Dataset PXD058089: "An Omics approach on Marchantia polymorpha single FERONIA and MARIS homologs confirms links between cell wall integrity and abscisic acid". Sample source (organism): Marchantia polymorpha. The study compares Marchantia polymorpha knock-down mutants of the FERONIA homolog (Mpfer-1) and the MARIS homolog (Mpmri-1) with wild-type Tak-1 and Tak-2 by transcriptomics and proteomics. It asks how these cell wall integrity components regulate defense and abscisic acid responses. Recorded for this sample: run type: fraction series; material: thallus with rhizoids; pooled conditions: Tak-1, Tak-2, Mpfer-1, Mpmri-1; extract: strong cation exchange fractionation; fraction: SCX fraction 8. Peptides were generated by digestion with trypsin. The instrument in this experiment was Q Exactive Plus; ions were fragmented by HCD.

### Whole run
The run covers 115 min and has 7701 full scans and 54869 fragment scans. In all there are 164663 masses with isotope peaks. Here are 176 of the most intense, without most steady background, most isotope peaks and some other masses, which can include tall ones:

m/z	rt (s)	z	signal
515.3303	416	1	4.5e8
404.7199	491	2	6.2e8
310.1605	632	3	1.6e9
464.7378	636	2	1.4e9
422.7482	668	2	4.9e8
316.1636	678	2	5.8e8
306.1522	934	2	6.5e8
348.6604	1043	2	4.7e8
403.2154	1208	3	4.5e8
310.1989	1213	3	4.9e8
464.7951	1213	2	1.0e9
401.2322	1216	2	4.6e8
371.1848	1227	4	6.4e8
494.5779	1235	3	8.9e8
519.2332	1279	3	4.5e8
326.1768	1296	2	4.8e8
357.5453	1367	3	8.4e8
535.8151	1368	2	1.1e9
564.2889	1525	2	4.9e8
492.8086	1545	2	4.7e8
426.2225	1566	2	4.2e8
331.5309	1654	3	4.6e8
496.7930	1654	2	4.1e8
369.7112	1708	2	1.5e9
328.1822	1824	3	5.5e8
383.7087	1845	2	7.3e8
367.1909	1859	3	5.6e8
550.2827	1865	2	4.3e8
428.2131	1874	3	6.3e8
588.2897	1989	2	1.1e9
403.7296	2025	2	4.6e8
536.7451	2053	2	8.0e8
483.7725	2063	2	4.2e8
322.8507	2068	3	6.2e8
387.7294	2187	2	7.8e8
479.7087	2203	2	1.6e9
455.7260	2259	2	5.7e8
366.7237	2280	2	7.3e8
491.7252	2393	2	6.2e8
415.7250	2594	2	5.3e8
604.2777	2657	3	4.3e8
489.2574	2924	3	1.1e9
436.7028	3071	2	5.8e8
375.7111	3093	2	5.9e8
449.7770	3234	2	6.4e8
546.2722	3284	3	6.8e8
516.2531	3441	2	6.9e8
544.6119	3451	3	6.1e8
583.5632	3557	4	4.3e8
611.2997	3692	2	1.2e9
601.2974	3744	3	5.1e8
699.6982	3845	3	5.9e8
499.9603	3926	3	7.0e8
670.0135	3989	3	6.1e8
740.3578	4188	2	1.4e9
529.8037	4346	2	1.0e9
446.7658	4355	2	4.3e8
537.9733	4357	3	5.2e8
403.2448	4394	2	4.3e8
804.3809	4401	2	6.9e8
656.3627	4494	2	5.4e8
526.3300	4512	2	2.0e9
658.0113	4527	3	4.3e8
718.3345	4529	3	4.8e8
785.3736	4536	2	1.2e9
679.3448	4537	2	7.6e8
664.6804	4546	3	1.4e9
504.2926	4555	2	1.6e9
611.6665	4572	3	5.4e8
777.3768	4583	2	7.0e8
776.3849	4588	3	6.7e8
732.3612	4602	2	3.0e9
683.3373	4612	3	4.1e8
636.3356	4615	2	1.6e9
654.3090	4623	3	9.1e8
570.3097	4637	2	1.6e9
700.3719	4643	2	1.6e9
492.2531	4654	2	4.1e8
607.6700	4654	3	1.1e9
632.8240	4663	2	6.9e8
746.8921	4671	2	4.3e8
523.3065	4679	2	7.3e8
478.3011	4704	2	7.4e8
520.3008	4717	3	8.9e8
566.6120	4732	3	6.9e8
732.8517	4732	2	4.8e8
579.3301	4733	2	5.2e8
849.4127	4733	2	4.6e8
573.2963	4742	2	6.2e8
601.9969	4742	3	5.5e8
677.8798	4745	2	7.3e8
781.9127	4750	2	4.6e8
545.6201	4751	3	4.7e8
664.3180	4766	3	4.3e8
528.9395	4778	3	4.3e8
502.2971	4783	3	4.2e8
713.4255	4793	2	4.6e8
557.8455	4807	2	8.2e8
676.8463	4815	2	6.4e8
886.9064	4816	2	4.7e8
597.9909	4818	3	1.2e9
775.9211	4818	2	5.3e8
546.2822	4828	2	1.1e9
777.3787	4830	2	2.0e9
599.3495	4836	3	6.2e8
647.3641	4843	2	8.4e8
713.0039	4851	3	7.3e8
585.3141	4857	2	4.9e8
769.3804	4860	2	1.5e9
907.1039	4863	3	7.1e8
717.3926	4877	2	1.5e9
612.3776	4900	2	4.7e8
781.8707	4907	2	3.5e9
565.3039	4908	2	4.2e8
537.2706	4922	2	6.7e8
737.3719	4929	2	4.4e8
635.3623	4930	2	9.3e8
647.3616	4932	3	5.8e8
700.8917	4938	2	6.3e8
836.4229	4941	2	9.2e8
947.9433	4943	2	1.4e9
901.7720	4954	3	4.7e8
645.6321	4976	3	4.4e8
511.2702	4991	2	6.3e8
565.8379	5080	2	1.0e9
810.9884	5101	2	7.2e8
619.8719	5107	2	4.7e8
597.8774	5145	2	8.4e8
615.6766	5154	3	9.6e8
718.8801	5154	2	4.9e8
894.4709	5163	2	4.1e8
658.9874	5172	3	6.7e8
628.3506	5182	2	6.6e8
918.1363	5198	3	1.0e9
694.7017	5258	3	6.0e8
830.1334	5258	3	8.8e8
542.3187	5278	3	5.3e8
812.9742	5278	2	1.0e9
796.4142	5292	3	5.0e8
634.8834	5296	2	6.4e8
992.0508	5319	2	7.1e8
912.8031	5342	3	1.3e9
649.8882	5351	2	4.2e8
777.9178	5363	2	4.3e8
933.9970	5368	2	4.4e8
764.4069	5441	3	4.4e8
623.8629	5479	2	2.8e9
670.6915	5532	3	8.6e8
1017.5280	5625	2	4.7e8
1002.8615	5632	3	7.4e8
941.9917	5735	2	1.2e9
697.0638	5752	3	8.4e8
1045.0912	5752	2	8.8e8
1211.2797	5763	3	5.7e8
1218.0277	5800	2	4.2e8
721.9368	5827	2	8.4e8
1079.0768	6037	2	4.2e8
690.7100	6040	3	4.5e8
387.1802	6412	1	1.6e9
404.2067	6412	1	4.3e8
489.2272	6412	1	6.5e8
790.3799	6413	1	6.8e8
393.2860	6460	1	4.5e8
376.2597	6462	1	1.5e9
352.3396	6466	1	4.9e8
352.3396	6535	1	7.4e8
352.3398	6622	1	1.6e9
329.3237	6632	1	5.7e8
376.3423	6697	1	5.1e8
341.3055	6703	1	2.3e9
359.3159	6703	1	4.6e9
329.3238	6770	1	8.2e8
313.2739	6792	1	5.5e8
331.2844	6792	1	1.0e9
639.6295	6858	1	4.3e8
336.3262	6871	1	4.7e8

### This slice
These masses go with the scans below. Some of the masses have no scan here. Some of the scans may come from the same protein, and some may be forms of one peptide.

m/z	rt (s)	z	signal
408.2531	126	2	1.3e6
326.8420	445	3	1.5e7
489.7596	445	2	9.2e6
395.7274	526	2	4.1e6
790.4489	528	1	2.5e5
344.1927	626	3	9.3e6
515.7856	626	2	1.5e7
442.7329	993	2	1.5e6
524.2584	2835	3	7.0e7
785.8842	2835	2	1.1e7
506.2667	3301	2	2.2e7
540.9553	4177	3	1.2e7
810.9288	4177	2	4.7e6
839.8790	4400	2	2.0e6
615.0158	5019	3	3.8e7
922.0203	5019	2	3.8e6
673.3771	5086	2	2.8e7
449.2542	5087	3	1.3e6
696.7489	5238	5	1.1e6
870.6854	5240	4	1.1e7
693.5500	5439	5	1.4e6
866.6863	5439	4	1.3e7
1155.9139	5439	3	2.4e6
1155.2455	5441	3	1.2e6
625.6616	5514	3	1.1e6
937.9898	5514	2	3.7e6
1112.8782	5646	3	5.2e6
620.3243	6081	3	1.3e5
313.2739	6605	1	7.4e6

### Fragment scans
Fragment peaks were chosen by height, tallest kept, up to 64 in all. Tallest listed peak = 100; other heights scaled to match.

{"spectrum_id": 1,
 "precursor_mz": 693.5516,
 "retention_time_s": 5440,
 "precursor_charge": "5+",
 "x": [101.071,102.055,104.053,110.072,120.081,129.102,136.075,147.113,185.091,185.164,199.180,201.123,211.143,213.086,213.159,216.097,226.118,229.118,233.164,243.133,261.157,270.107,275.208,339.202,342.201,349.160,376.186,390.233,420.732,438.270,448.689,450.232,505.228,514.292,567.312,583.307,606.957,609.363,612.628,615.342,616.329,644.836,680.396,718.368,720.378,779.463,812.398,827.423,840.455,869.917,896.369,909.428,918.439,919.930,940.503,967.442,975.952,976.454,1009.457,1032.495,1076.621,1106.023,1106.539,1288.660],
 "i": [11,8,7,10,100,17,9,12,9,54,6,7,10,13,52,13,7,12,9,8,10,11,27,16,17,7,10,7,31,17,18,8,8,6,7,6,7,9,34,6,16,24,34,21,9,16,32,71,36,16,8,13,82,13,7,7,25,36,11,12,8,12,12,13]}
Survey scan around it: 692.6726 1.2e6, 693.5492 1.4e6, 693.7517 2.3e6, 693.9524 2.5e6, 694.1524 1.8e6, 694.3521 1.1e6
Assignments: y1 +K = 147.113; y2 +K = 275.208; y3 +D = 390.233; y5 +PE = 616.329; y7 +PN = 827.423; y8 +I = 940.503; y11 +PNH = 1288.660; y11++ = 644.836; y12++ +F = 718.368; y14++ +GM = 812.398; y15++ +D = 869.917; y16++ +P = 918.439; y16+++ = 612.628; y17++ +D = 975.952; y18++ +L = 1032.495; y19++ +F = 1106.023; b2 +VL = 213.159; b3 +E = 342.201; b6 +PLG = 609.363; b7 +A = 680.396; b8 +V = 779.463; b31+++ = 1106.539; y1-H2O = 129.102; y16-H2O++ = 909.428; y17-NH3++ = 967.442; a2 = 185.164; DP-CO internal = 185.091; VT internal = 201.123; PL internal = 211.143; DP internal = 213.086; SQ internal = 216.097; LD internal = 229.118; FL-CO internal = 233.164; LE internal = 243.133; FL internal = 261.157; PDG internal = 270.107; PLGA internal = 339.202; PNH internal = 349.160; FLD internal = 376.186; PLGAV internal = 438.270; imm. Q = 101.071; imm. E = 102.055; imm. M = 104.053; imm. H = 110.072; imm. F = 120.081; y17++ isotope = 976.454
Best candidate: VLEPLGAVTTGSQFLDPDGMFPNHIPNPEDKK
Conf.: high, 99%
From: phosphoglucomutase (alpha-D-glucose-1,6-bisphosphate-dependent) (Mp_4g11210, A0AAF6B8Q8)

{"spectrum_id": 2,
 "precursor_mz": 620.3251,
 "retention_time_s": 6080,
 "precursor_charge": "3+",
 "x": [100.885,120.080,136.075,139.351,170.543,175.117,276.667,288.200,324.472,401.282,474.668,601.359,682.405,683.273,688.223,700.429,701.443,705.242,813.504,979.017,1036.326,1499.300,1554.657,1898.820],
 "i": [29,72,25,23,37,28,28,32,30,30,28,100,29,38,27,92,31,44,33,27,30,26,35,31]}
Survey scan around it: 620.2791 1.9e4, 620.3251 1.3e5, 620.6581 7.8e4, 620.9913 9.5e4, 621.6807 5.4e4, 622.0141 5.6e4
Assignments: y1 +R = 175.117; y2 +I = 288.200; y3 +L = 401.282; y5 +AE = 601.359; y6 +V = 700.429; y7 +L = 813.504; b6 = 705.242
Best candidate: NDM[Oxidation]DNVVEILVAELIR
Conf.: fairly high, 90%
From: Uncharacterized protein (AXG93_1478s1110, A0A176VKS8)

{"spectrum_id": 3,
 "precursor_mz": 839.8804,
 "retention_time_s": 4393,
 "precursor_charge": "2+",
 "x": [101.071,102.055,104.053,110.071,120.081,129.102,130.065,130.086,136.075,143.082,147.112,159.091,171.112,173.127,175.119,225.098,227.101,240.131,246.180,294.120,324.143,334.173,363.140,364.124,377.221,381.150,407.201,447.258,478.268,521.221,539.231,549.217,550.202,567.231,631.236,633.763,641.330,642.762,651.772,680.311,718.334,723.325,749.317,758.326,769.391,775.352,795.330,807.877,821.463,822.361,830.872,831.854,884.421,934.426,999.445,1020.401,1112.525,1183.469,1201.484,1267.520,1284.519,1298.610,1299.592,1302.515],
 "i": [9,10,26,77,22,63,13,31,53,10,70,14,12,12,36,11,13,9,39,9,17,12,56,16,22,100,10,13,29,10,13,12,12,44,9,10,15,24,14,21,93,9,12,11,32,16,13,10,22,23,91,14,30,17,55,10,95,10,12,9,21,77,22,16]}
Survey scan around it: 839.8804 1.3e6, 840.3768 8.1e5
Assignments: y1 +K = 147.112; y2 +V = 246.180; y3 +M = 377.221; y4 +T = 478.268; y5 +Y = 641.330; y7 +GA = 769.391; y8 +D = 884.421; y9 +D = 999.445; y10 +L = 1112.525; y11 +W = 1298.610; y12++ +H = 718.334; y13++ +N = 775.352; b3 +ENH = 381.150; b4 +W = 567.231; b5 +L = 680.311; b6 +D = 795.330; b10 = 1201.484; b11 +T = 1302.515; b11++ = 651.772; y1-H2O = 129.102; y1-NH3 = 130.086; b3-H2O = 363.140; b3-NH3 = 364.124; b4-H2O = 549.217; b4-NH3 = 550.202; b9-H2O = 1020.401; b10-H2O = 1183.469; b11-H2O = 1284.519; b11-H2O++ = 642.762; a1 = 102.055; a4 = 539.231; precursor-H2O++ = 830.872; HW internal = 324.143; imm. M = 104.053; imm. H = 110.071; imm. Y = 136.075; imm. W = 159.091
Best candidate: ENHWLDDGAYTMVK
Conf.: high, 99%
From: phosphoglucomutase (alpha-D-glucose-1,6-bisphosphate-dependent) (Mp_4g11210, A0AAF6B8Q8)

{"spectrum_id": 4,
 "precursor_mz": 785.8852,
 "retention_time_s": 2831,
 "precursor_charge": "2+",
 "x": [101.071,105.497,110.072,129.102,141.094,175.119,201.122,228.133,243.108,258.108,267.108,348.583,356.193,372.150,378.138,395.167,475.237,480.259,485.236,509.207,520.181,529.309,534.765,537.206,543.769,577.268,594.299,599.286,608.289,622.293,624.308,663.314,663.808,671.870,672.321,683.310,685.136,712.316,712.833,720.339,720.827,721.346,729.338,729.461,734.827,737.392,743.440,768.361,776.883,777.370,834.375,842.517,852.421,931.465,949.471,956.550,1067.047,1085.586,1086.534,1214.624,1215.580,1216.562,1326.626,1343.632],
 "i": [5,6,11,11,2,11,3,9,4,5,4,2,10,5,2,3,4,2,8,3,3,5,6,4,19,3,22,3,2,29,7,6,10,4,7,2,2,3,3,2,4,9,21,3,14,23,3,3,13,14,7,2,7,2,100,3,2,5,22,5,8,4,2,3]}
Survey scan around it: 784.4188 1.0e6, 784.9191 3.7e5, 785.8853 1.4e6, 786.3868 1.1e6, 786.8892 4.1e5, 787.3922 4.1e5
Assignments: y1 +R = 175.119; y4 +GTF = 480.259; y6 +GS = 624.308; y7 +L = 737.392; y8 +D = 852.421; y9 +P = 949.471; y9++ = 475.237; y10 +H = 1086.534; y10++ = 543.769; y11 +E = 1215.580; y11++ = 608.289; y12 +Q = 1343.632; y12++ = 672.321; y13++ +N = 729.338; b2 +IN = 228.133; b3 +Q = 356.193; b4 +E = 485.236; b5 +H = 622.293; b7 +PD = 834.375; y9-H2O = 931.465; y10-H2O++ = 534.765; y11-H2O++ = 599.286; y12-NH3 = 1326.626; y12-H2O++ = 663.314; y12-NH3++ = 663.808; y13-H2O++ = 720.339; y13-NH3++ = 720.827; a5 = 594.299; precursor-H2O++ = 776.883; precursor-NH3++ = 777.370; NQ internal = 243.108; QE internal = 258.108; EH internal = 267.108; NQE internal = 372.150; QEH internal = 395.167; NQEH internal = 509.207; imm. Q = 101.071; imm. H = 110.072
Best candidate: INQEHPDLGSGTFR
Conf.: high, 99%
From: phosphoglucomutase (alpha-D-glucose-1,6-bisphosphate-dependent) (Mp_4g11210, A0AAF6B8Q8)

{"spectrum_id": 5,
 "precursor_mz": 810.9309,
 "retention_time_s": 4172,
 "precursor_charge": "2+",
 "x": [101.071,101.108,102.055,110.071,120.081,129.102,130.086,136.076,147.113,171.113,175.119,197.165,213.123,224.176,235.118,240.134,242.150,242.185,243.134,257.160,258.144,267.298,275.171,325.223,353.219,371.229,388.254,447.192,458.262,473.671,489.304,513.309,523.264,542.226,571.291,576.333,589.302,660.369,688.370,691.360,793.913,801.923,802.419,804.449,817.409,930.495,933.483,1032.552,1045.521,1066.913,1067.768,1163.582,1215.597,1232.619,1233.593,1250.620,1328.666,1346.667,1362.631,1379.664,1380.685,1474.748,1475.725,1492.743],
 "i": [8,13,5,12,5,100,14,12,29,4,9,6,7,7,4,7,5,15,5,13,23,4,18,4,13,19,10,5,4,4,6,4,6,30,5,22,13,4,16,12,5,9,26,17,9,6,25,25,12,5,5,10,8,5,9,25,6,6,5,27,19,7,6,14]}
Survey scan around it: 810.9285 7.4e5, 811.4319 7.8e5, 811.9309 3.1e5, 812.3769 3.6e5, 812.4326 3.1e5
Assignments: y1 +K = 147.113; y2 +Q = 275.171; y3 +L = 388.254; y4 +T = 489.304; y5 +S = 576.333; y6 +D = 691.360; y7 +L = 804.449; y8 +E = 933.483; y9 +V = 1032.552; y10 +M = 1163.582; y11 +S = 1250.620; y12 +E = 1379.664; y13 +L = 1492.743; b2 +KL = 242.185; b3 +E = 371.229; b4 +S = 458.262; b5 +M = 589.302; b6 +V = 688.370; b7 +E = 817.409; b8 +L = 930.495; b9 +D = 1045.521; b9++ = 523.264; b11 +ST = 1233.593; b12 +L = 1346.667; b13 +Q = 1474.748; y1-H2O = 129.102; y1-NH3 = 130.086; y2-H2O = 257.160; y2-NH3 = 258.144; y11-H2O = 1232.619; y12-NH3 = 1362.631; y13-NH3 = 1475.725; b2-H2O = 224.176; b3-H2O = 353.219; b5-H2O = 571.291; b11-H2O = 1215.597; b12-H2O = 1328.666; a1 = 101.108; a6 = 660.369; precursor-H2O++ = 801.923; precursor-NH3++ = 802.419; LQ internal = 242.150; LE internal = 243.134; ESMV internal = 447.192; imm. Q = 101.071; imm. E = 102.055
Best candidate: KLESMVELDSTLQK
Conf.: high, 99%
From: phosphoglucomutase (alpha-D-glucose-1,6-bisphosphate-dependent) (Mp_4g11210, A0AAF6B8Q8)

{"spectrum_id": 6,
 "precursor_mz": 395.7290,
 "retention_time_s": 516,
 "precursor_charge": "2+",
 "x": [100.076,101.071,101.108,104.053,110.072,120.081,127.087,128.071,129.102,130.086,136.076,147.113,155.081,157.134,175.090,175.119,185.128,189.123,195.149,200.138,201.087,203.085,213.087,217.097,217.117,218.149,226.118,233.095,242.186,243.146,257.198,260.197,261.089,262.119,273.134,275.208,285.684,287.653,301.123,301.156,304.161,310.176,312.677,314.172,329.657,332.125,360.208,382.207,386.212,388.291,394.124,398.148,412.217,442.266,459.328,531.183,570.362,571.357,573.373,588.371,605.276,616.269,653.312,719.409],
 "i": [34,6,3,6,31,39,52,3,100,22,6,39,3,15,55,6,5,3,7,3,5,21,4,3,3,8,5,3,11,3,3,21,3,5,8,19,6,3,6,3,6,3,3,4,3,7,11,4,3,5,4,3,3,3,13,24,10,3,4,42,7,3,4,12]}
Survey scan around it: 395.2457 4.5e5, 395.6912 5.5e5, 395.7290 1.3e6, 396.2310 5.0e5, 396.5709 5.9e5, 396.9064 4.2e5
Assignments: y1 +K = 147.113; y2 +K = 275.208; y3 +I = 388.291; y4 +A = 459.328; y5 +E = 588.371; y6 +M = 719.409; y6++ = 360.208; b2 +AM = 203.085; b3 +E = 332.125; y1-H2O = 129.102; y1-NH3 = 130.086; y2-H2O = 257.198; y5-H2O = 570.362; y5-H2O++ = 285.684; a2 = 175.090; EAI internal = 314.172; EAIK internal = 442.266; imm. K = 101.108; imm. M = 104.053
Best candidate: AMEAIKK
Conf.: high, 99%
From: phosphoglucomutase (alpha-D-glucose-1,6-bisphosphate-dependent) (Mp_4g11210, A0AAF6B8Q8)

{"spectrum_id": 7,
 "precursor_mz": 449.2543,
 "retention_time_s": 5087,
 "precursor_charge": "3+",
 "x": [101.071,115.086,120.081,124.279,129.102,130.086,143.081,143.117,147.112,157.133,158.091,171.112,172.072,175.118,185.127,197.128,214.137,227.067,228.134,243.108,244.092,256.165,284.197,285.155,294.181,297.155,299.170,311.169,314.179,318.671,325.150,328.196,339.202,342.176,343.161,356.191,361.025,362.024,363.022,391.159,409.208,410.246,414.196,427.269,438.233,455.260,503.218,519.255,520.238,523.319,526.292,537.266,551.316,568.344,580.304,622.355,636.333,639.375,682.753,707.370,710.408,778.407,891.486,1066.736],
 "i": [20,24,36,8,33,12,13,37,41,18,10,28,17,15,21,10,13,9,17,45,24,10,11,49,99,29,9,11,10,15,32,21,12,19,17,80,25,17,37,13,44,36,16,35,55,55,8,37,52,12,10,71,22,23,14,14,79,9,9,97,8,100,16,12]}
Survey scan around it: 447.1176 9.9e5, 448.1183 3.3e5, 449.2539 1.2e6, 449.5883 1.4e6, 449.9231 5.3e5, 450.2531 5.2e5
Assignments: y1 +K = 147.112; y2 +F = 294.181; y3 +D = 409.208; y4 +Q = 537.266; y5 +V = 636.333; y5++ = 318.671; y6 +A = 707.370; y7 +A = 778.407; y8 +L = 891.486; b2 +LG = 171.112; b3 +N = 285.155; b4 +A = 356.191; b5 +V = 455.260; b6 +L = 568.344; b7 +A = 639.375; y1-H2O = 129.102; y1-NH3 = 130.086; y4-H2O = 519.255; y4-NH3 = 520.238; b5-NH3 = 438.233; b6-NH3 = 551.316; b7-NH3 = 622.355; a2 = 143.117; a4 = 328.196; a5 = 427.269; AA-CO internal = 115.086; AA internal = 143.081; LA-CO internal = 157.133; GN internal = 172.072; LA internal = 185.127; VQ internal = 228.134; GNA internal = 243.108; QD internal = 244.092; LAA internal = 256.165; AVL internal = 284.197; AVQ internal = 299.170; GNAV internal = 342.176; VQD internal = 343.161; QDF internal = 391.159; AVQD internal = 414.196; imm. Q = 101.071; imm. F = 120.081
Best candidate: LGNAVLAAVQDFK
Conf.: high, 99%
From: phosphoglucomutase (alpha-D-glucose-1,6-bisphosphate-dependent) (Mp_4g11210, A0AAF6B8Q8)

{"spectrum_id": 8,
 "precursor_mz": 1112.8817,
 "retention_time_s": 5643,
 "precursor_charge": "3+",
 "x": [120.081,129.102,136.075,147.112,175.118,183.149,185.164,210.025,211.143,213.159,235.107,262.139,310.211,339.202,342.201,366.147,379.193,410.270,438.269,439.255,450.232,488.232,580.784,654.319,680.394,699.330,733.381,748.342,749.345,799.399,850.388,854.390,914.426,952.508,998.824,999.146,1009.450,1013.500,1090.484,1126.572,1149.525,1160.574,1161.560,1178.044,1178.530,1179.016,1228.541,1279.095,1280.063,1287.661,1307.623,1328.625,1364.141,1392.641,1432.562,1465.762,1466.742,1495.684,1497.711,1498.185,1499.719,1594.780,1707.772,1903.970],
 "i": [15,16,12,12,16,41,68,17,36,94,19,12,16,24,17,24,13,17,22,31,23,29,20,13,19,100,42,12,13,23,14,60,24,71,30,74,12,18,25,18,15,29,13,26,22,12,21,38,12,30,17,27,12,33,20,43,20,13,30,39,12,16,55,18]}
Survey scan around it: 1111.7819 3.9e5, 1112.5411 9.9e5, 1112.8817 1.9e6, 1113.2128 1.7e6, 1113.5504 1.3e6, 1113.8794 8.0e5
Assignments: y1 +K = 147.112; y2 +D = 262.139; y4 +PE = 488.232; y6 +PN = 699.330; y10 = 1160.574; y10++ = 580.784; y11 +F = 1307.623; y11++ = 654.319; y13 +GM = 1495.684; y13++ = 748.342; y15 +PD = 1707.772; y15++ = 854.390; y20++ = 1149.525; y21++ +G = 1178.044; y22++ +T = 1228.541; y23++ +T = 1279.095; y24++ +V = 1328.625; y25++ +A = 1364.141; y26++ +G = 1392.641; y28++ +PL = 1497.711; b2 +VL = 213.159; b3 +E = 342.201; b4 +P = 439.255; b7 +LGA = 680.394; y1-H2O = 129.102; a2 = 185.164; PL-CO internal = 183.149; PL internal = 211.143; PLGA internal = 339.202; PLGAV internal = 438.269; imm. F = 120.081
Best candidate: VLEPLGAVTTGSQFLDPDGMFPNHIPNPEDK via the M+1 peak
Conf.: high, 99%
From: phosphoglucomutase (alpha-D-glucose-1,6-bisphosphate-dependent) (Mp_4g11210, A0AAF6B8Q8)

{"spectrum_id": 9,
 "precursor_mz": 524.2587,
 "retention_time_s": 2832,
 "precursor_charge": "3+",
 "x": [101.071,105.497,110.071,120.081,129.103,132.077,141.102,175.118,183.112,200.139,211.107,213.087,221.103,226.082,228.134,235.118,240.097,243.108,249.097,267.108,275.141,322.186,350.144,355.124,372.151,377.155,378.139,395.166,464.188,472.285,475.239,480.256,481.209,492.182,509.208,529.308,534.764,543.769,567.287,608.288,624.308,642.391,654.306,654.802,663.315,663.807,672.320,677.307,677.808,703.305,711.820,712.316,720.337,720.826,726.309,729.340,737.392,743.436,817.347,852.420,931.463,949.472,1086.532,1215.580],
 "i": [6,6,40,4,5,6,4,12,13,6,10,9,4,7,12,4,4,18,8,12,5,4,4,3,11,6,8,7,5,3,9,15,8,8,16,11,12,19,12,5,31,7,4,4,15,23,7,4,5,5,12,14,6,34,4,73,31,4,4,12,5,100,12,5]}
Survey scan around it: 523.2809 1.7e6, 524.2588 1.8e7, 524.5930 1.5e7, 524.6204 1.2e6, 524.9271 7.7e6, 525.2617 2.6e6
Same neutral mass as scan 4, at another charge and at about the same time. The peaks in common include that scan's y9, y9++, y10, y10++, y11, y11++, y12++ and y13++.
Assignments: y1 +R = 175.118; y2 +F = 322.186; y4 +GT = 480.256; y5 +S = 567.287; y6 +G = 624.308; y7 +L = 737.392; y8 +D = 852.420; y9 +P = 949.472; y9++ = 475.239; y10 +H = 1086.532; y10++ = 543.769; y11 +E = 1215.580; y11++ = 608.288; y12++ +Q = 672.320; y13++ +N = 729.340; b2 +IN = 228.134; y5-H2O++ = 275.141; y9-H2O = 931.463; y10-H2O++ = 534.764; y12-H2O++ = 663.315; y12-NH3++ = 663.807; y13-H2O++ = 720.337; y13-NH3++ = 720.826; b2-NH3 = 211.107; b7-NH3 = 817.347; a2 = 200.139; PD internal = 213.087; HP internal = 235.118; NQ internal = 243.108; EH-H2O internal = 249.097; EH internal = 267.108; HPD internal = 350.144; NQE internal = 372.151; QEH-H2O internal = 377.155; QEH internal = 395.166; NQEH internal = 509.208; imm. Q = 101.071; imm. H = 110.071; imm. F = 120.081
Best candidate: INQEHPDLGSGTFR
Conf.: high, 99%
From: phosphoglucomutase (alpha-D-glucose-1,6-bisphosphate-dependent) (Mp_4g11210, A0AAF6B8Q8)

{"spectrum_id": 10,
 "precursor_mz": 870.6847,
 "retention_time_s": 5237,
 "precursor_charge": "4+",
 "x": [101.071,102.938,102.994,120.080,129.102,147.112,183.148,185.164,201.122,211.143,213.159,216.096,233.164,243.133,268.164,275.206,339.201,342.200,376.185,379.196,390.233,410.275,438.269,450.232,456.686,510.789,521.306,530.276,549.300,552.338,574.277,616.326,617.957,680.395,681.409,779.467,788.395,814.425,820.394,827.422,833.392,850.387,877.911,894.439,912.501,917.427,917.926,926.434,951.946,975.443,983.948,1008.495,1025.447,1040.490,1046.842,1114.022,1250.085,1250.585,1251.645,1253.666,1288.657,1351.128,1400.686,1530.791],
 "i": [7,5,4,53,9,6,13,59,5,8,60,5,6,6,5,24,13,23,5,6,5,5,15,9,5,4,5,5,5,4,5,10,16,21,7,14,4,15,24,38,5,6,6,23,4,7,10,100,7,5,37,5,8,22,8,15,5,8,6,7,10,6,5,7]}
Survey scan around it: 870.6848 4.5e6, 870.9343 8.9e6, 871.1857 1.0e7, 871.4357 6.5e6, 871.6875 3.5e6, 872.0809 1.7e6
Relative to scan 1, the neutral mass is about 15.99 Da heavier. Recurring here: that scan's b7, b8, y1, y2, y3, y5, y7 and y11. Moved by the same mass, divided by the ion's charge: that scan's y14++ to 820.394, y15++ to 877.911, y16++ to 926.434, y16+++ to 617.957, y17++ to 983.948.
Assignments: y1 +K = 147.112; y2 +K = 275.206; y3 +D = 390.233; y5 +PE = 616.326; y7 +PN = 827.422; y11 = 1288.657; y14++ +GM[Oxidation]F = 820.394; y15++ +D = 877.911; y16++ +P = 926.434; y16+++ = 617.957; y17++ +D = 983.948; y18++ +L = 1040.490; y19++ +F = 1114.022; y22++ +GSQ = 1250.085; y24++ +TT = 1351.128; y29+++ = 1046.842; b2 +VL = 213.159; b3 +E = 342.200; b5 +PL = 552.338; b7 +GA = 680.395; b8 +V = 779.467; b13 = 1253.666; y1-H2O = 129.102; y9-H2O++ = 530.276; y14-CH4SO++ = 788.395; y16-CH4SO++ = 894.439; y16-H2O++ = 917.427; y16-NH3++ = 917.926; y17-CH4SO++ = 951.946; y18-CH4SO++ = 1008.495; a2 = 185.164; PL-CO internal = 183.148; VT internal = 201.122; PL internal = 211.143; SQ internal = 216.096; LE internal = 243.133; PLG internal = 268.164; PLGA internal = 339.201; FLD internal = 376.185; PLGAV internal = 438.269; imm. Q = 101.071; imm. F = 120.080; y22++ isotope = 1250.585
Best candidate: VLEPLGAVTTGSQFLDPDGM[Oxidation]FPNHIPNPEDKK
Conf.: high, 99%
From: phosphoglucomutase (alpha-D-glucose-1,6-bisphosphate-dependent) (Mp_4g11210, A0AAF6B8Q8)

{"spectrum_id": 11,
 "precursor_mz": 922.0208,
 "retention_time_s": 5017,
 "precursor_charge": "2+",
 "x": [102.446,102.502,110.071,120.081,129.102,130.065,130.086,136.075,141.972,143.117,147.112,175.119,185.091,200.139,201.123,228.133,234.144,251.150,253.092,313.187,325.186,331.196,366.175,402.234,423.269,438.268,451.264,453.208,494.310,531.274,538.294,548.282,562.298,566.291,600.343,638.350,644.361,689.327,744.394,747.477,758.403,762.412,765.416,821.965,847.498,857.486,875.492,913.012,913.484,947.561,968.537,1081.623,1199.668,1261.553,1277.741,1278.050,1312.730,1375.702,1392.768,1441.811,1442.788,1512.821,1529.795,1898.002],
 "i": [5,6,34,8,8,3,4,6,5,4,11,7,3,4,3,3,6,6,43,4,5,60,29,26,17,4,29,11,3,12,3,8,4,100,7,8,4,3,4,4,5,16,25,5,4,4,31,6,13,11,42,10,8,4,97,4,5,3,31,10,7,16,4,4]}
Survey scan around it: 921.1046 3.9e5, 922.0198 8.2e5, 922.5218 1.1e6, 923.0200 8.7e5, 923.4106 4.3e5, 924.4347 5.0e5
Assignments: y1 +K = 147.112; y2 +S = 234.144; y3 +P = 331.196; y4 +A = 402.234; y5 +E = 531.274; y6 +I = 644.361; y7 +N = 758.403; y9 +PL = 968.537; y10 +L = 1081.623; y12 +PV = 1277.741; y13 +D = 1392.768; y14++ +H = 765.416; y15++ +L = 821.965; b2 +LS = 201.123; b4 +LH = 451.264; b5 +D = 566.291; b7 +PV = 762.412; b8 +L = 875.492; b11 +PLN = 1199.668; b11++ = 600.343; b13 +IE = 1441.811; b14 +A = 1512.821; y1-H2O = 129.102; y1-NH3 = 130.086; y3-H2O = 313.187; b5-H2O = 548.282; b7-H2O = 744.394; b8-H2O = 857.486; a4 = 423.269; a5 = 538.294; a8 = 847.498; precursor-H2O++ = 913.012; PS internal = 185.091; LN-CO internal = 200.139; LN internal = 228.133; LH internal = 251.150; HD internal = 253.092; PLN internal = 325.186; LHD internal = 366.175; LPLN internal = 438.268; SLHD internal = 453.208; PLNIEA internal = 638.350; imm. H = 110.071
Best candidate: LSLHDPVLPLNIEAPSK
Conf.: high, 99%
From: phosphoglucomutase (alpha-D-glucose-1,6-bisphosphate-dependent) (Mp_4g11210, A0AAF6B8Q8)

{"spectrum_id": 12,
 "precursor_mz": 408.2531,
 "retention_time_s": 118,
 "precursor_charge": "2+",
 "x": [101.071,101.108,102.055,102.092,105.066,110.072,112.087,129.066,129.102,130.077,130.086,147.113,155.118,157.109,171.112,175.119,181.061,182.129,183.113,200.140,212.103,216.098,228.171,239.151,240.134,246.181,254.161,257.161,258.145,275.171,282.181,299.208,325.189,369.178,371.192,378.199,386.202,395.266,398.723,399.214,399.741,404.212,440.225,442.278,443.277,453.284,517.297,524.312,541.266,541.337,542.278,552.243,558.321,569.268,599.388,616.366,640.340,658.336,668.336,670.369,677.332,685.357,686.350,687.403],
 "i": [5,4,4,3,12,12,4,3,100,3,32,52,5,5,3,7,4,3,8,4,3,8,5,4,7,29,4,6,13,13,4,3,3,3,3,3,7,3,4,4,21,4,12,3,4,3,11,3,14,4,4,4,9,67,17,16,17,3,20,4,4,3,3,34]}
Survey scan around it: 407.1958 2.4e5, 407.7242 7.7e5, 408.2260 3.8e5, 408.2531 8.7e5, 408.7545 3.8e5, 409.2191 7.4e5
Assignments: y1 +K = 147.113; y2 +Q = 275.171; y3 +E = 404.212; y4 +L = 517.297; y5 +V = 616.366; y6 +A = 687.403; b2 +KA = 200.140; b3 +V = 299.208; b5 +LE = 541.337; y1-H2O = 129.102; y1-NH3 = 130.086; y2-H2O = 257.161; y2-NH3 = 258.145; y3-H2O = 386.202; b2-H2O = 182.129; b2-NH3 = 183.113; b3-NH3 = 282.181; b4-NH3 = 395.266; b5-NH3 = 524.312; a1 = 101.108; precursor-NH3++ = 399.741; LEQ internal = 371.192; imm. Q = 101.071; imm. E = 102.055
Best candidate: KAVLEQK
Conf.: high, 99%
From: phosphoglucomutase (alpha-D-glucose-1,6-bisphosphate-dependent) (Mp_4g11210, A0AAF6B8Q8)
Probably co-isolated: RPGEEVK [z=2] - y2 = 246.181; b2 = 254.161; b4 = 440.225; b5 = 569.268; y6 = 658.336; b6 = 668.336

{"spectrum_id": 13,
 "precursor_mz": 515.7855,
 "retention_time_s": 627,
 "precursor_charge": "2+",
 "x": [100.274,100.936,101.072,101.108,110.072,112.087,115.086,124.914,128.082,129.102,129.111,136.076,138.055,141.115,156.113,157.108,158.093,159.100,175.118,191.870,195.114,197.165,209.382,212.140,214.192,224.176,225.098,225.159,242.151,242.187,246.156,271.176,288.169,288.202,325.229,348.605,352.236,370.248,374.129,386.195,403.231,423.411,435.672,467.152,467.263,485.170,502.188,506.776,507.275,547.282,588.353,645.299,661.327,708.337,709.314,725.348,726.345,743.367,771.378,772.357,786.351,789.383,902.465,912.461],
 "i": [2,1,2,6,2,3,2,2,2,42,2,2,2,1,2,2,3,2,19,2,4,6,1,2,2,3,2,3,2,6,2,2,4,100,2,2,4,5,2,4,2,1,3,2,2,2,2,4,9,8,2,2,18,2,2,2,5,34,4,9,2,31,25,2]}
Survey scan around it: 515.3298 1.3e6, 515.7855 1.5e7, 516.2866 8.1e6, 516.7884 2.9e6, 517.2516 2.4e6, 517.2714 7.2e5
Assignments: y1 +R = 175.118; y2 +I = 288.202; y3 +D = 403.231; y5 +GS = 547.282; y6 +N = 661.327; y7 +Q = 789.383; y8 +L = 902.465; b2 +KL = 242.187; b3 +Q = 370.248; b7 = 743.367; y1-H2O = 157.108; y1-NH3 = 158.093; y2-NH3 = 271.176; y7-H2O = 771.378; y7-NH3 = 772.357; y7-H2O++ = 386.195; b2-H2O = 224.176; b2-NH3 = 225.159; b3-H2O = 352.236; b4-NH3 = 467.263; b7-H2O = 725.348; b7-NH3 = 726.345; a1 = 101.108; a2 = 214.192; precursor-H2O++ = 506.776; precursor-NH3++ = 507.275; LQ internal = 242.151; NGSD internal = 374.129; imm. Q = 101.072; imm. R-NH3 = 112.087
Best candidate: KLQNGSDIR
Conf.: high, 99%
From: phosphoglucomutase (alpha-D-glucose-1,6-bisphosphate-dependent) (Mp_4g11210, A0AAF6B8Q8)

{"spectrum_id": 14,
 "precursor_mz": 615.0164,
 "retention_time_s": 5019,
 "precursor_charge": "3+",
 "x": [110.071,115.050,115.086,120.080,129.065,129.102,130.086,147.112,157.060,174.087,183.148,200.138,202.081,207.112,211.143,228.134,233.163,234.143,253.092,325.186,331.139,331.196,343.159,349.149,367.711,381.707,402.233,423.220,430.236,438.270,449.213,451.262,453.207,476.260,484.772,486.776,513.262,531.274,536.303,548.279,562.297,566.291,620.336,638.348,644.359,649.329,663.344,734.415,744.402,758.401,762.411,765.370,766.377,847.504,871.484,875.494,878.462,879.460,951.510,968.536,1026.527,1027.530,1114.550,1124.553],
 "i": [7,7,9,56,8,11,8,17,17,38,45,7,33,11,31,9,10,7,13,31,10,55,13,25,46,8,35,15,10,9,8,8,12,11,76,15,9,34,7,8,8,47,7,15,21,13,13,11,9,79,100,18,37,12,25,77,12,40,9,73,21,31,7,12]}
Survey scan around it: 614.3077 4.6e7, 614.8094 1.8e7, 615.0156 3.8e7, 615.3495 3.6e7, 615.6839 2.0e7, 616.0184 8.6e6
The same neutral mass as scan 11, at another charge and at about the same time. Shared peaks include scan 11's y1, y2, y3, y4, y5, y6, y7 and y9.
Assignments: y1 +K = 147.112; y2 +S = 234.143; y3 +P = 331.196; y4 +A = 402.233; y5 +E = 531.274; y6 +I = 644.359; y7 +N = 758.401; y8 +L = 871.484; y9 +P = 968.536; y9++ = 484.772; b4 = 451.262; b5 +D = 566.291; b6 +P = 663.344; b7 +V = 762.411; b7++ = 381.707; b8 +L = 875.494; b9++ +P = 486.776; y1-H2O = 129.102; y1-NH3 = 130.086; y5-H2O = 513.262; y9-NH3 = 951.510; y9-NH3++ = 476.260; b5-H2O = 548.279; b7-H2O = 744.402; a7 = 734.415; a8 = 847.504; LP-CO internal = 183.148; LN-CO internal = 200.138; LP internal = 211.143; LN internal = 228.134; HD internal = 253.092; PLN internal = 325.186; LPLN internal = 438.270; HDPV internal = 449.213; SLHD internal = 453.207; PLNIEA internal = 638.348; imm. H = 110.071
Best candidate: LSLHDPVLPLNIEAPSK
Conf.: high, 99%
From: phosphoglucomutase (alpha-D-glucose-1,6-bisphosphate-dependent) (Mp_4g11210, A0AAF6B8Q8)

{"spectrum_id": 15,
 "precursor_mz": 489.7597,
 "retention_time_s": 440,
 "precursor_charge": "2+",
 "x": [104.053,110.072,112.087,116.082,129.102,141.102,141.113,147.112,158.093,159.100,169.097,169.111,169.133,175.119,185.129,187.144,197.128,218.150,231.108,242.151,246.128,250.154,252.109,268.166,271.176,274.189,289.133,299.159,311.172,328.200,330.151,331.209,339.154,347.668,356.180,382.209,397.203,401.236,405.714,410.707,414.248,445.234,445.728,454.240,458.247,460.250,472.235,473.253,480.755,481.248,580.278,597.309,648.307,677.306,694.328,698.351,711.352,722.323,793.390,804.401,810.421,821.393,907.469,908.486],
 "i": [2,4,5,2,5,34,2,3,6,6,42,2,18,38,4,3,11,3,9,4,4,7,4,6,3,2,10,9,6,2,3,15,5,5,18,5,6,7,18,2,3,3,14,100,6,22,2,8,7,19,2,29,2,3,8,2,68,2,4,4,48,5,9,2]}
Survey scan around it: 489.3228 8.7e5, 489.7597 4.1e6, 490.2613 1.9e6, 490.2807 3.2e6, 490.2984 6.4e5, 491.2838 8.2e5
Assignments: y1 +R = 175.119; y2 +V = 274.189; y3 +G = 331.209; y4 +E = 460.250; y5 +H = 597.309; y5++ = 299.159; y6 +N = 711.352; y6++ = 356.180; y7 +V = 810.421; y7++ = 405.714; y8 +P = 907.469; y8++ = 454.240; b2 +AP = 169.097; b3 +V = 268.166; b4 +N = 382.209; b6 +HE = 648.307; b8 +GV = 804.401; y1-NH3 = 158.093; y5-NH3 = 580.278; y6-NH3 = 694.328; y6-NH3++ = 347.668; y7-NH3 = 793.390; y7-NH3++ = 397.203; y8-H2O++ = 445.234; y8-NH3++ = 445.728; b3-H2O = 250.154; a2 = 141.102; precursor-H2O++ = 480.755; precursor-NH3++ = 481.248; PV-CO internal = 169.133; PV internal = 197.128; NH internal = 252.109; PVN internal = 311.172; imm. H = 110.072; imm. R-NH3 = 112.087
Best candidate: APVNHEGVR
Conf.: high, 99%
From: phosphoglucomutase (alpha-D-glucose-1,6-bisphosphate-dependent) (Mp_4g11210, A0AAF6B8Q8)

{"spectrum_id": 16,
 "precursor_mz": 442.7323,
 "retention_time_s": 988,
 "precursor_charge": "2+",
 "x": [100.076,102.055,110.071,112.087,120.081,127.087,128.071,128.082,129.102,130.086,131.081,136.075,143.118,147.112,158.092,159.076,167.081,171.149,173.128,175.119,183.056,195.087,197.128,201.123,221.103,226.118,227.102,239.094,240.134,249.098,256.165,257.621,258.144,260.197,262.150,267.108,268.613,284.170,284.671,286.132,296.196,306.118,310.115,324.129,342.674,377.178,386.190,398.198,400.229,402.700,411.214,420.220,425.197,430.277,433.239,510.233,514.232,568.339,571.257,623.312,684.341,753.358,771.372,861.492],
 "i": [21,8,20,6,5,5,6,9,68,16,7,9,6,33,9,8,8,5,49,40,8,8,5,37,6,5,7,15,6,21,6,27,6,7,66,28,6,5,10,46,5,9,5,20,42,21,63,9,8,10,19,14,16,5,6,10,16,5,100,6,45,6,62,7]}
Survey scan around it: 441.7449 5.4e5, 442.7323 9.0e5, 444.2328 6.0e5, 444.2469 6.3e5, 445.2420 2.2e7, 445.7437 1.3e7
Assignments: y1 +R = 175.119; y2 +S = 262.150; y3 +D = 377.178; y4 +H = 514.232; y4++ = 257.621; y5 +G = 571.257; y5++ = 286.132; y6 +I = 684.341; y6++ = 342.674; y7 +S = 771.372; y7++ = 386.190; b2 +IS = 201.123; b6 = 623.312; y1-NH3 = 158.092; y7-H2O = 753.358; b3-H2O = 296.196; a2 = 173.128; GH internal = 195.087; SIG-H2O internal = 240.134; SIG internal = 258.144; GHD internal = 310.115; imm. H = 110.071; imm. R-NH3 = 112.087
Best candidate: ISIGHDSR
Conf.: high, 99%
From: phosphoglucomutase (alpha-D-glucose-1,6-bisphosphate-dependent) (Mp_4g11210, A0AAF6B8Q8)

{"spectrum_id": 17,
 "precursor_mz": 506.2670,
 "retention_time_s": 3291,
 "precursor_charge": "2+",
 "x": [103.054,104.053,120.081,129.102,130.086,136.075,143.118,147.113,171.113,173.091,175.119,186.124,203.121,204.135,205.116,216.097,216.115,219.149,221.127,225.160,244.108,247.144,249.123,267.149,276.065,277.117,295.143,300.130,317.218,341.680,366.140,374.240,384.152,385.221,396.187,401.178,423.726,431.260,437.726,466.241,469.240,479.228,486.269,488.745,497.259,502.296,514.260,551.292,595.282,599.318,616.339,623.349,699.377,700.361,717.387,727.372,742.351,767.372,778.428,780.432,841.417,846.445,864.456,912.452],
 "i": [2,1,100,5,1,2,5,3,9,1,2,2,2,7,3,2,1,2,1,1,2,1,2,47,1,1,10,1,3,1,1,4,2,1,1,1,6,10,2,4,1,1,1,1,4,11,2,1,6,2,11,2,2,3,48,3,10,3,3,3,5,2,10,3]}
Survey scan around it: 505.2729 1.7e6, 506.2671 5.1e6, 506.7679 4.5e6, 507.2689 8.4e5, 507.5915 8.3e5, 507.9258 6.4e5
Assignments: y1 +K = 147.113; y2 +G = 204.135; y3 +L = 317.218; y4 +G = 374.240; y5 +G = 431.260; y6 +A = 502.296; y7 +N = 616.339; y8 +T = 717.387; y9 +F = 864.456; b2 +FF = 295.143; b3 +T = 396.187; y1-H2O = 129.102; y1-NH3 = 130.086; y2-H2O = 186.124; y7-NH3 = 599.318; y8-H2O = 699.377; y8-NH3 = 700.361; y9-H2O = 846.445; y9-H2O++ = 423.726; a2 = 267.149; precursor-H2O++ = 497.259; GL-CO internal = 143.118; GL internal = 171.113; TN internal = 216.097; FT-CO internal = 221.127; FT internal = 249.123; NAGG internal = 300.130; imm. F = 120.081
Best candidate: FFTNAGGLGK
Conf.: high, 99%
From: phosphoglucomutase (alpha-D-glucose-1,6-bisphosphate-dependent) (Mp_4g11210, A0AAF6B8Q8)

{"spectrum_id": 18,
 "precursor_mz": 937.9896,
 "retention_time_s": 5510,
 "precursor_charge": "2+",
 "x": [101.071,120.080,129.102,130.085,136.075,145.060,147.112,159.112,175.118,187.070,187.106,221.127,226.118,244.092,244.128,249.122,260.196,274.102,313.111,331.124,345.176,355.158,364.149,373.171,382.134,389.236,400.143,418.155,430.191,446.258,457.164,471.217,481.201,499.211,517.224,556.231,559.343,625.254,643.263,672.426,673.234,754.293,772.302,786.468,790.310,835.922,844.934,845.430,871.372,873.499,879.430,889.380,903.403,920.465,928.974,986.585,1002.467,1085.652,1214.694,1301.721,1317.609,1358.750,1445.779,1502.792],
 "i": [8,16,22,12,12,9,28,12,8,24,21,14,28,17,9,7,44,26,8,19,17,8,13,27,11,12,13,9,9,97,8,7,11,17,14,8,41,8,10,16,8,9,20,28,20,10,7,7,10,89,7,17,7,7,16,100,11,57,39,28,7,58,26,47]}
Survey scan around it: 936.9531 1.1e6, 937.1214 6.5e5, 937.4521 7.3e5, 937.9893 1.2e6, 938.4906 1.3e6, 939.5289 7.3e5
Assignments: y1 +K = 147.112; y2 +L = 260.196; y3 +E = 389.236; y4 +G = 446.258; y5 +I = 559.343; y6 +L = 672.426; y7 +N = 786.468; y8 +S = 873.499; y9 +L = 986.585; y10 +V = 1085.652; y11 +E = 1214.694; y12 +S = 1301.721; y13 +G = 1358.750; y14 +S = 1445.779; y15 +G = 1502.792; y17++ +GE = 844.934; b2 +VS = 187.106; b3 +G = 244.128; b4 +E = 373.171; b5 +G = 430.191; b6 +S = 517.224; b9 +GSE = 790.310; b10 +V = 889.380; b11 +L = 1002.467; y1-H2O = 129.102; y1-NH3 = 130.085; y17-H2O++ = 835.922; b3-H2O = 226.118; b4-H2O = 355.158; b6-H2O = 499.211; b7-H2O = 556.231; b8-H2O = 643.263; b9-H2O = 772.302; b10-H2O = 871.372; a2 = 159.112; a4 = 345.176; precursor-H2O++ = 928.974; SG internal = 145.060; GE internal = 187.070; GEG internal = 244.092; SGE internal = 274.102; SGEG internal = 331.124; y17++ isotope = 845.430
Best candidate: VSGEGSGSEVLSNLIGELK
Conf.: high, 99%
From: phosphoglucomutase (alpha-D-glucose-1,6-bisphosphate-dependent) (Mp_4g11210, A0AAF6B8Q8)

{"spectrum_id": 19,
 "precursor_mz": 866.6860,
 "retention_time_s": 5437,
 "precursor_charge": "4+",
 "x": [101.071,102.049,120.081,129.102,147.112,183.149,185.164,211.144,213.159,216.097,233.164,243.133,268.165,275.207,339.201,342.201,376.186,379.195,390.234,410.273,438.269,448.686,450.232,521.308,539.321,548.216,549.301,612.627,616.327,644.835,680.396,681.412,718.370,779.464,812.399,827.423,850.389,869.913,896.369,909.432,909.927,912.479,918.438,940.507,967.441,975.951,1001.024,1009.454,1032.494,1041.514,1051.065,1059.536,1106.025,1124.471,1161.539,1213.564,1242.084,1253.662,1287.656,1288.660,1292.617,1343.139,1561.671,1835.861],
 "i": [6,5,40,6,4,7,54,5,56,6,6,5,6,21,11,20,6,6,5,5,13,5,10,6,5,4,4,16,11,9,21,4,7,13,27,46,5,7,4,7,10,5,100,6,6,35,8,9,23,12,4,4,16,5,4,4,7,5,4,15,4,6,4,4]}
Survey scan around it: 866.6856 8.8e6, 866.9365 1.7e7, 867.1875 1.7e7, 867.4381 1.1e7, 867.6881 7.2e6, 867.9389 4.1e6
The same neutral mass as scan 1, at another charge and at about the same time. Recurring here: scan 1's y12++, y14++, y15++, y16++, y16+++, y17++, y18++ and y19++.
Assignments: y1 +K = 147.112; y2 +K = 275.207; y3 +D = 390.234; y5 +PE = 616.327; y7 +PN = 827.423; y8 +I = 940.507; y11 +PNH = 1288.660; y11++ = 644.835; y12++ +F = 718.370; y14++ +GM = 812.399; y15++ +D = 869.913; y16 +P = 1835.861; y16++ = 918.438; y16+++ = 612.627; y17++ +D = 975.951; y18++ +L = 1032.494; y19++ +F = 1106.025; y21++ +SQ = 1213.564; y22++ +G = 1242.084; y23++ +T = 1292.617; y24++ +T = 1343.139; y29+++ = 1041.514; b2 +VL = 213.159; b3 +E = 342.201; b7 = 680.396; b8 +V = 779.464; b13 = 1253.662; y1-H2O = 129.102; y16-H2O++ = 909.432; y16-NH3++ = 909.927; y17-NH3++ = 967.441; y20-NH3++ = 1161.539; a2 = 185.164; PL-CO internal = 183.149; PL internal = 211.144; SQ internal = 216.097; LE internal = 243.133; PLG internal = 268.165; PLGA internal = 339.201; FLD internal = 376.186; PLGAV internal = 438.269; PLGAVT internal = 539.321; PDGMF internal = 548.216; imm. Q = 101.071; imm. F = 120.081
Best candidate: VLEPLGAVTTGSQFLDPDGMFPNHIPNPEDKK
Conf.: high, 99%
From: phosphoglucomutase (alpha-D-glucose-1,6-bisphosphate-dependent) (Mp_4g11210, A0AAF6B8Q8)

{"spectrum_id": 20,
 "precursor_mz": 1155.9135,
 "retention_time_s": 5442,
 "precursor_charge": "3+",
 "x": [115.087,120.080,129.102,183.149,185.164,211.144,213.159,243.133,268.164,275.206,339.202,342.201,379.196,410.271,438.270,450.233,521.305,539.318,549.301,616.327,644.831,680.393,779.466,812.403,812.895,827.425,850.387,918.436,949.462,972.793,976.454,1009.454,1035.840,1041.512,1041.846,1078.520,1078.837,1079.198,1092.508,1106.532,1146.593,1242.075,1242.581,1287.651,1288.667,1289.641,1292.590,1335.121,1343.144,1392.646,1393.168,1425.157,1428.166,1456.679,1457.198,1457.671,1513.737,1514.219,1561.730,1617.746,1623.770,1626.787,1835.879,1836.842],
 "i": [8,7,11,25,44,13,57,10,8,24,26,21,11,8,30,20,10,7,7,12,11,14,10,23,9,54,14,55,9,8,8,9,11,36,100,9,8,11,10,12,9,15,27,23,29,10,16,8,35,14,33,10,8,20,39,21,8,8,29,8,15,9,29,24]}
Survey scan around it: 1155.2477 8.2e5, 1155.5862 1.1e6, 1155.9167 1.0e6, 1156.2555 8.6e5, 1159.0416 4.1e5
Assignments: y2 +KK = 275.206; y5 +PED = 616.327; y7 +PN = 827.425; y11 = 1288.667; y11++ = 644.831; y14 +GMF = 1623.770; y14++ = 812.403; y16 +PD = 1835.879; y16++ = 918.436; y22++ = 1242.075; y23++ +T = 1292.590; y24++ +T = 1343.144; y25++ +V = 1392.646; y26++ +A = 1428.166; y27++ +G = 1456.679; y29++ +PL = 1561.730; y29+++ = 1041.512; b2 +VL = 213.159; b3 +E = 342.201; b7 = 680.393; b8 +V = 779.466; y1-H2O = 129.102; y30-NH3++ = 1617.746; a2 = 185.164; PL-CO internal = 183.149; PL internal = 211.144; LE internal = 243.133; PLG internal = 268.164; PLGA internal = 339.202; PLGAV internal = 438.270; PLGAVT internal = 539.318; imm. F = 120.080; y29+++ isotope = 1041.846; y22++ isotope = 1242.581
Best candidate: VLEPLGAVTTGSQFLDPDGMFPNHIPNPEDKK via the M+2 peak
Conf.: fairly high, 90%
From: phosphoglucomutase (alpha-D-glucose-1,6-bisphosphate-dependent) (Mp_4g11210, A0AAF6B8Q8)

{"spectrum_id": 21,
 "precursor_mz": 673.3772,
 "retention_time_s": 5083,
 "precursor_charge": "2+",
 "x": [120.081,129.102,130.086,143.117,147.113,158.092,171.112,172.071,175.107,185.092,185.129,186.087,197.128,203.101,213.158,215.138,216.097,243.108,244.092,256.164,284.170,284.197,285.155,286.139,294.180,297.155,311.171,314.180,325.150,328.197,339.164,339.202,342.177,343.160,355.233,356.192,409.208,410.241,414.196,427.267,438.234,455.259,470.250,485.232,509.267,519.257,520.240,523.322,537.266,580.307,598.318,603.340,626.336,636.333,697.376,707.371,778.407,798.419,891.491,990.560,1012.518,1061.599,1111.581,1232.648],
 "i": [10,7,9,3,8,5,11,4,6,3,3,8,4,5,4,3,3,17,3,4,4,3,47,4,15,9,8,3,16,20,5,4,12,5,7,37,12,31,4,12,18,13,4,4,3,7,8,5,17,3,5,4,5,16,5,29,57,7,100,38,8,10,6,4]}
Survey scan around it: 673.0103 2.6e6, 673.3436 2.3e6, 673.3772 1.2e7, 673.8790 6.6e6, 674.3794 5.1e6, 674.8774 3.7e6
The same neutral mass as scan 7, in a different charge state and at about the same time. Shared peaks include that scan's y1, y2, y3, y4, y5, y6, y7 and y8.
Assignments: y1 +K = 147.113; y2 +F = 294.180; y3 +D = 409.208; y4 +Q = 537.266; y5 +V = 636.333; y6 +A = 707.371; y7 +A = 778.407; y8 +L = 891.491; y9 +V = 990.560; y10 +A = 1061.599; b2 +LG = 171.112; b3 +N = 285.155; b4 +A = 356.192; b5 +V = 455.259; y1-H2O = 129.102; y1-NH3 = 130.086; y4-H2O = 519.257; y4-NH3 = 520.240; b4-NH3 = 339.164; b5-NH3 = 438.234; a2 = 143.117; a4 = 328.197; a5 = 427.267; NA-CO internal = 158.092; GN internal = 172.071; LA internal = 185.129; NA internal = 186.087; VL internal = 213.158; QD-CO internal = 216.097; GNA internal = 243.108; QD internal = 244.092; LAA internal = 256.164; AVL internal = 284.197; GNAV internal = 342.177; VQD internal = 343.160; AVLA internal = 355.233; AVQD internal = 414.196; imm. F = 120.081
Best candidate: LGNAVLAAVQDFK
Conf.: high, 99%
From: phosphoglucomutase (alpha-D-glucose-1,6-bisphosphate-dependent) (Mp_4g11210, A0AAF6B8Q8)

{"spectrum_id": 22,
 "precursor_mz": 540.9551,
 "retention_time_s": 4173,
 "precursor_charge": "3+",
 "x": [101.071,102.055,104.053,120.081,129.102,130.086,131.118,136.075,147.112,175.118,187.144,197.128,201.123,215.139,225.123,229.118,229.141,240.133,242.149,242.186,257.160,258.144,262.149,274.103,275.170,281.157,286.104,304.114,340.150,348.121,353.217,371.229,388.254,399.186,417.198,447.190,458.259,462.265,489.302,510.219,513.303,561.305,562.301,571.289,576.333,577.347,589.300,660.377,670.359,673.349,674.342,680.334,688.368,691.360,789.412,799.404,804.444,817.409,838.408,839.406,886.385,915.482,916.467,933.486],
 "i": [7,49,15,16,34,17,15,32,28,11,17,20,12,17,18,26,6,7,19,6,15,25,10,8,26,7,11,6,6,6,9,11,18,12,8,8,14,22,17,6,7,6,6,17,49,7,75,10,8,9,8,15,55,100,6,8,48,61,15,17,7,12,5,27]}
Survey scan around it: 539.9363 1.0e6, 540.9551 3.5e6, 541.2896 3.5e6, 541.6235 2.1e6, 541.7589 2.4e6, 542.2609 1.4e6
Same neutral mass as scan 5, at another charge and at about the same time. Recurring here: that scan's y1, y2, y3, y4, y5, y6, y7 and y8.
Assignments: y1 +K = 147.112; y2 +Q = 275.170; y3 +L = 388.254; y4 +T = 489.302; y5 +S = 576.333; y6 +D = 691.360; y7 +L = 804.444; y8 +E = 933.486; b2 +KL = 242.186; b3 +E = 371.229; b4 +S = 458.259; b5 +M = 589.300; b6 +V = 688.368; b7 +E = 817.409; y1-H2O = 129.102; y1-NH3 = 130.086; y2-H2O = 257.160; y2-NH3 = 258.144; y6-H2O = 673.349; y8-H2O = 915.482; y8-NH3 = 916.467; b3-H2O = 353.217; b5-H2O = 571.289; b6-H2O = 670.359; b7-H2O = 799.404; a5 = 561.305; a6 = 660.377; a7 = 789.412; TL-CO internal = 187.144; TL-H2O internal = 197.128; VE-CO internal = 201.123; TL internal = 215.139; VE internal = 229.118; LQ internal = 242.149; DST-H2O internal = 286.104; DST internal = 304.114; ESM internal = 348.121; LDST internal = 417.198; ESMV internal = 447.190; imm. Q = 101.071; imm. E = 102.055; imm. M = 104.053
Best candidate: KLESMVELDSTLQK
Conf.: high, 99%
From: phosphoglucomutase (alpha-D-glucose-1,6-bisphosphate-dependent) (Mp_4g11210, A0AAF6B8Q8)

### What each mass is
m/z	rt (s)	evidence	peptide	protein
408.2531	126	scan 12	KAVLEQK	phosphoglucomutase (alpha-D-glucose-1,6-bisphosphate-dependent) (A0AAF6B8Q8)
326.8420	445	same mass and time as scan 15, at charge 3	APVNHEGVR	phosphoglucomutase (alpha-D-glucose-1,6-bisphosphate-dependent) (A0AAF6B8Q8)
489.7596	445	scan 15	APVNHEGVR	phosphoglucomutase (alpha-D-glucose-1,6-bisphosphate-dependent) (A0AAF6B8Q8)
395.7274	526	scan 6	AMEAIKK	phosphoglucomutase (alpha-D-glucose-1,6-bisphosphate-dependent) (A0AAF6B8Q8)
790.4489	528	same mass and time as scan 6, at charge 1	AMEAIKK	phosphoglucomutase (alpha-D-glucose-1,6-bisphosphate-dependent) (A0AAF6B8Q8)
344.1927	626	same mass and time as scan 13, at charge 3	KLQNGSDIR	phosphoglucomutase (alpha-D-glucose-1,6-bisphosphate-dependent) (A0AAF6B8Q8)
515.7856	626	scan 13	KLQNGSDIR	phosphoglucomutase (alpha-D-glucose-1,6-bisphosphate-dependent) (A0AAF6B8Q8)
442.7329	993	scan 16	ISIGHDSR	phosphoglucomutase (alpha-D-glucose-1,6-bisphosphate-dependent) (A0AAF6B8Q8)
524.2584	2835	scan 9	INQEHPDLGSGTFR	phosphoglucomutase (alpha-D-glucose-1,6-bisphosphate-dependent) (A0AAF6B8Q8)
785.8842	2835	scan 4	INQEHPDLGSGTFR	phosphoglucomutase (alpha-D-glucose-1,6-bisphosphate-dependent) (A0AAF6B8Q8)
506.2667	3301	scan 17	FFTNAGGLGK	phosphoglucomutase (alpha-D-glucose-1,6-bisphosphate-dependent) (A0AAF6B8Q8)
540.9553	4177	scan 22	KLESMVELDSTLQK	phosphoglucomutase (alpha-D-glucose-1,6-bisphosphate-dependent) (A0AAF6B8Q8)
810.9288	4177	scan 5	KLESMVELDSTLQK	phosphoglucomutase (alpha-D-glucose-1,6-bisphosphate-dependent) (A0AAF6B8Q8)
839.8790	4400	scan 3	ENHWLDDGAYTMVK	phosphoglucomutase (alpha-D-glucose-1,6-bisphosphate-dependent) (A0AAF6B8Q8)
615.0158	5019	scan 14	LSLHDPVLPLNIEAPSK	phosphoglucomutase (alpha-D-glucose-1,6-bisphosphate-dependent) (A0AAF6B8Q8)
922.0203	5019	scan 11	LSLHDPVLPLNIEAPSK	phosphoglucomutase (alpha-D-glucose-1,6-bisphosphate-dependent) (A0AAF6B8Q8)
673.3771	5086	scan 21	LGNAVLAAVQDFK	phosphoglucomutase (alpha-D-glucose-1,6-bisphosphate-dependent) (A0AAF6B8Q8)
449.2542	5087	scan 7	LGNAVLAAVQDFK	phosphoglucomutase (alpha-D-glucose-1,6-bisphosphate-dependent) (A0AAF6B8Q8)
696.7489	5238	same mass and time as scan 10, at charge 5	VLEPLGAVTTGSQFLDPDGM[Oxidation]FPNHIPNPEDKK	phosphoglucomutase (alpha-D-glucose-1,6-bisphosphate-dependent) (A0AAF6B8Q8)
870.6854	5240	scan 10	VLEPLGAVTTGSQFLDPDGM[Oxidation]FPNHIPNPEDKK	phosphoglucomutase (alpha-D-glucose-1,6-bisphosphate-dependent) (A0AAF6B8Q8)
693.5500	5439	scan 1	VLEPLGAVTTGSQFLDPDGMFPNHIPNPEDKK	phosphoglucomutase (alpha-D-glucose-1,6-bisphosphate-dependent) (A0AAF6B8Q8)
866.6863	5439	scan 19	VLEPLGAVTTGSQFLDPDGMFPNHIPNPEDKK	phosphoglucomutase (alpha-D-glucose-1,6-bisphosphate-dependent) (A0AAF6B8Q8)
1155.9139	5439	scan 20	VLEPLGAVTTGSQFLDPDGMFPNHIPNPEDKK via the M+2 peak	phosphoglucomutase (alpha-D-glucose-1,6-bisphosphate-dependent) (A0AAF6B8Q8)
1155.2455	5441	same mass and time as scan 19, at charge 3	VLEPLGAVTTGSQFLDPDGMFPNHIPNPEDKK	phosphoglucomutase (alpha-D-glucose-1,6-bisphosphate-dependent) (A0AAF6B8Q8)
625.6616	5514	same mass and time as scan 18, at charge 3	VSGEGSGSEVLSNLIGELK	phosphoglucomutase (alpha-D-glucose-1,6-bisphosphate-dependent) (A0AAF6B8Q8)
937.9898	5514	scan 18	VSGEGSGSEVLSNLIGELK	phosphoglucomutase (alpha-D-glucose-1,6-bisphosphate-dependent) (A0AAF6B8Q8)
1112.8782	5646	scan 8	VLEPLGAVTTGSQFLDPDGMFPNHIPNPEDK via the M+1 peak	phosphoglucomutase (alpha-D-glucose-1,6-bisphosphate-dependent) (A0AAF6B8Q8)
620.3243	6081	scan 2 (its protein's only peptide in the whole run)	NDM[Oxidation]DNVVEILVAELIR	Uncharacterized protein (A0A176VKS8) (rests on one peptide)
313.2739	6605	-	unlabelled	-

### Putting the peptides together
- Scans 1, 3, 4, 5, 6, 7, 8, 9, 10, 11, 12, 13, 14, 15, 16, 17, 18, 19, 20, 21 and 22: 14 peptides of phosphoglucomutase (alpha-D-glucose-1,6-bisphosphate-dependent) (Mp_4g11210, A0AAF6B8Q8). These scans cover residues 90-98, 142-149, 216-225, 307-351, 457-470, 480-498, 510-523, 532-554, 566-582 and 588-600 of its 615 residues.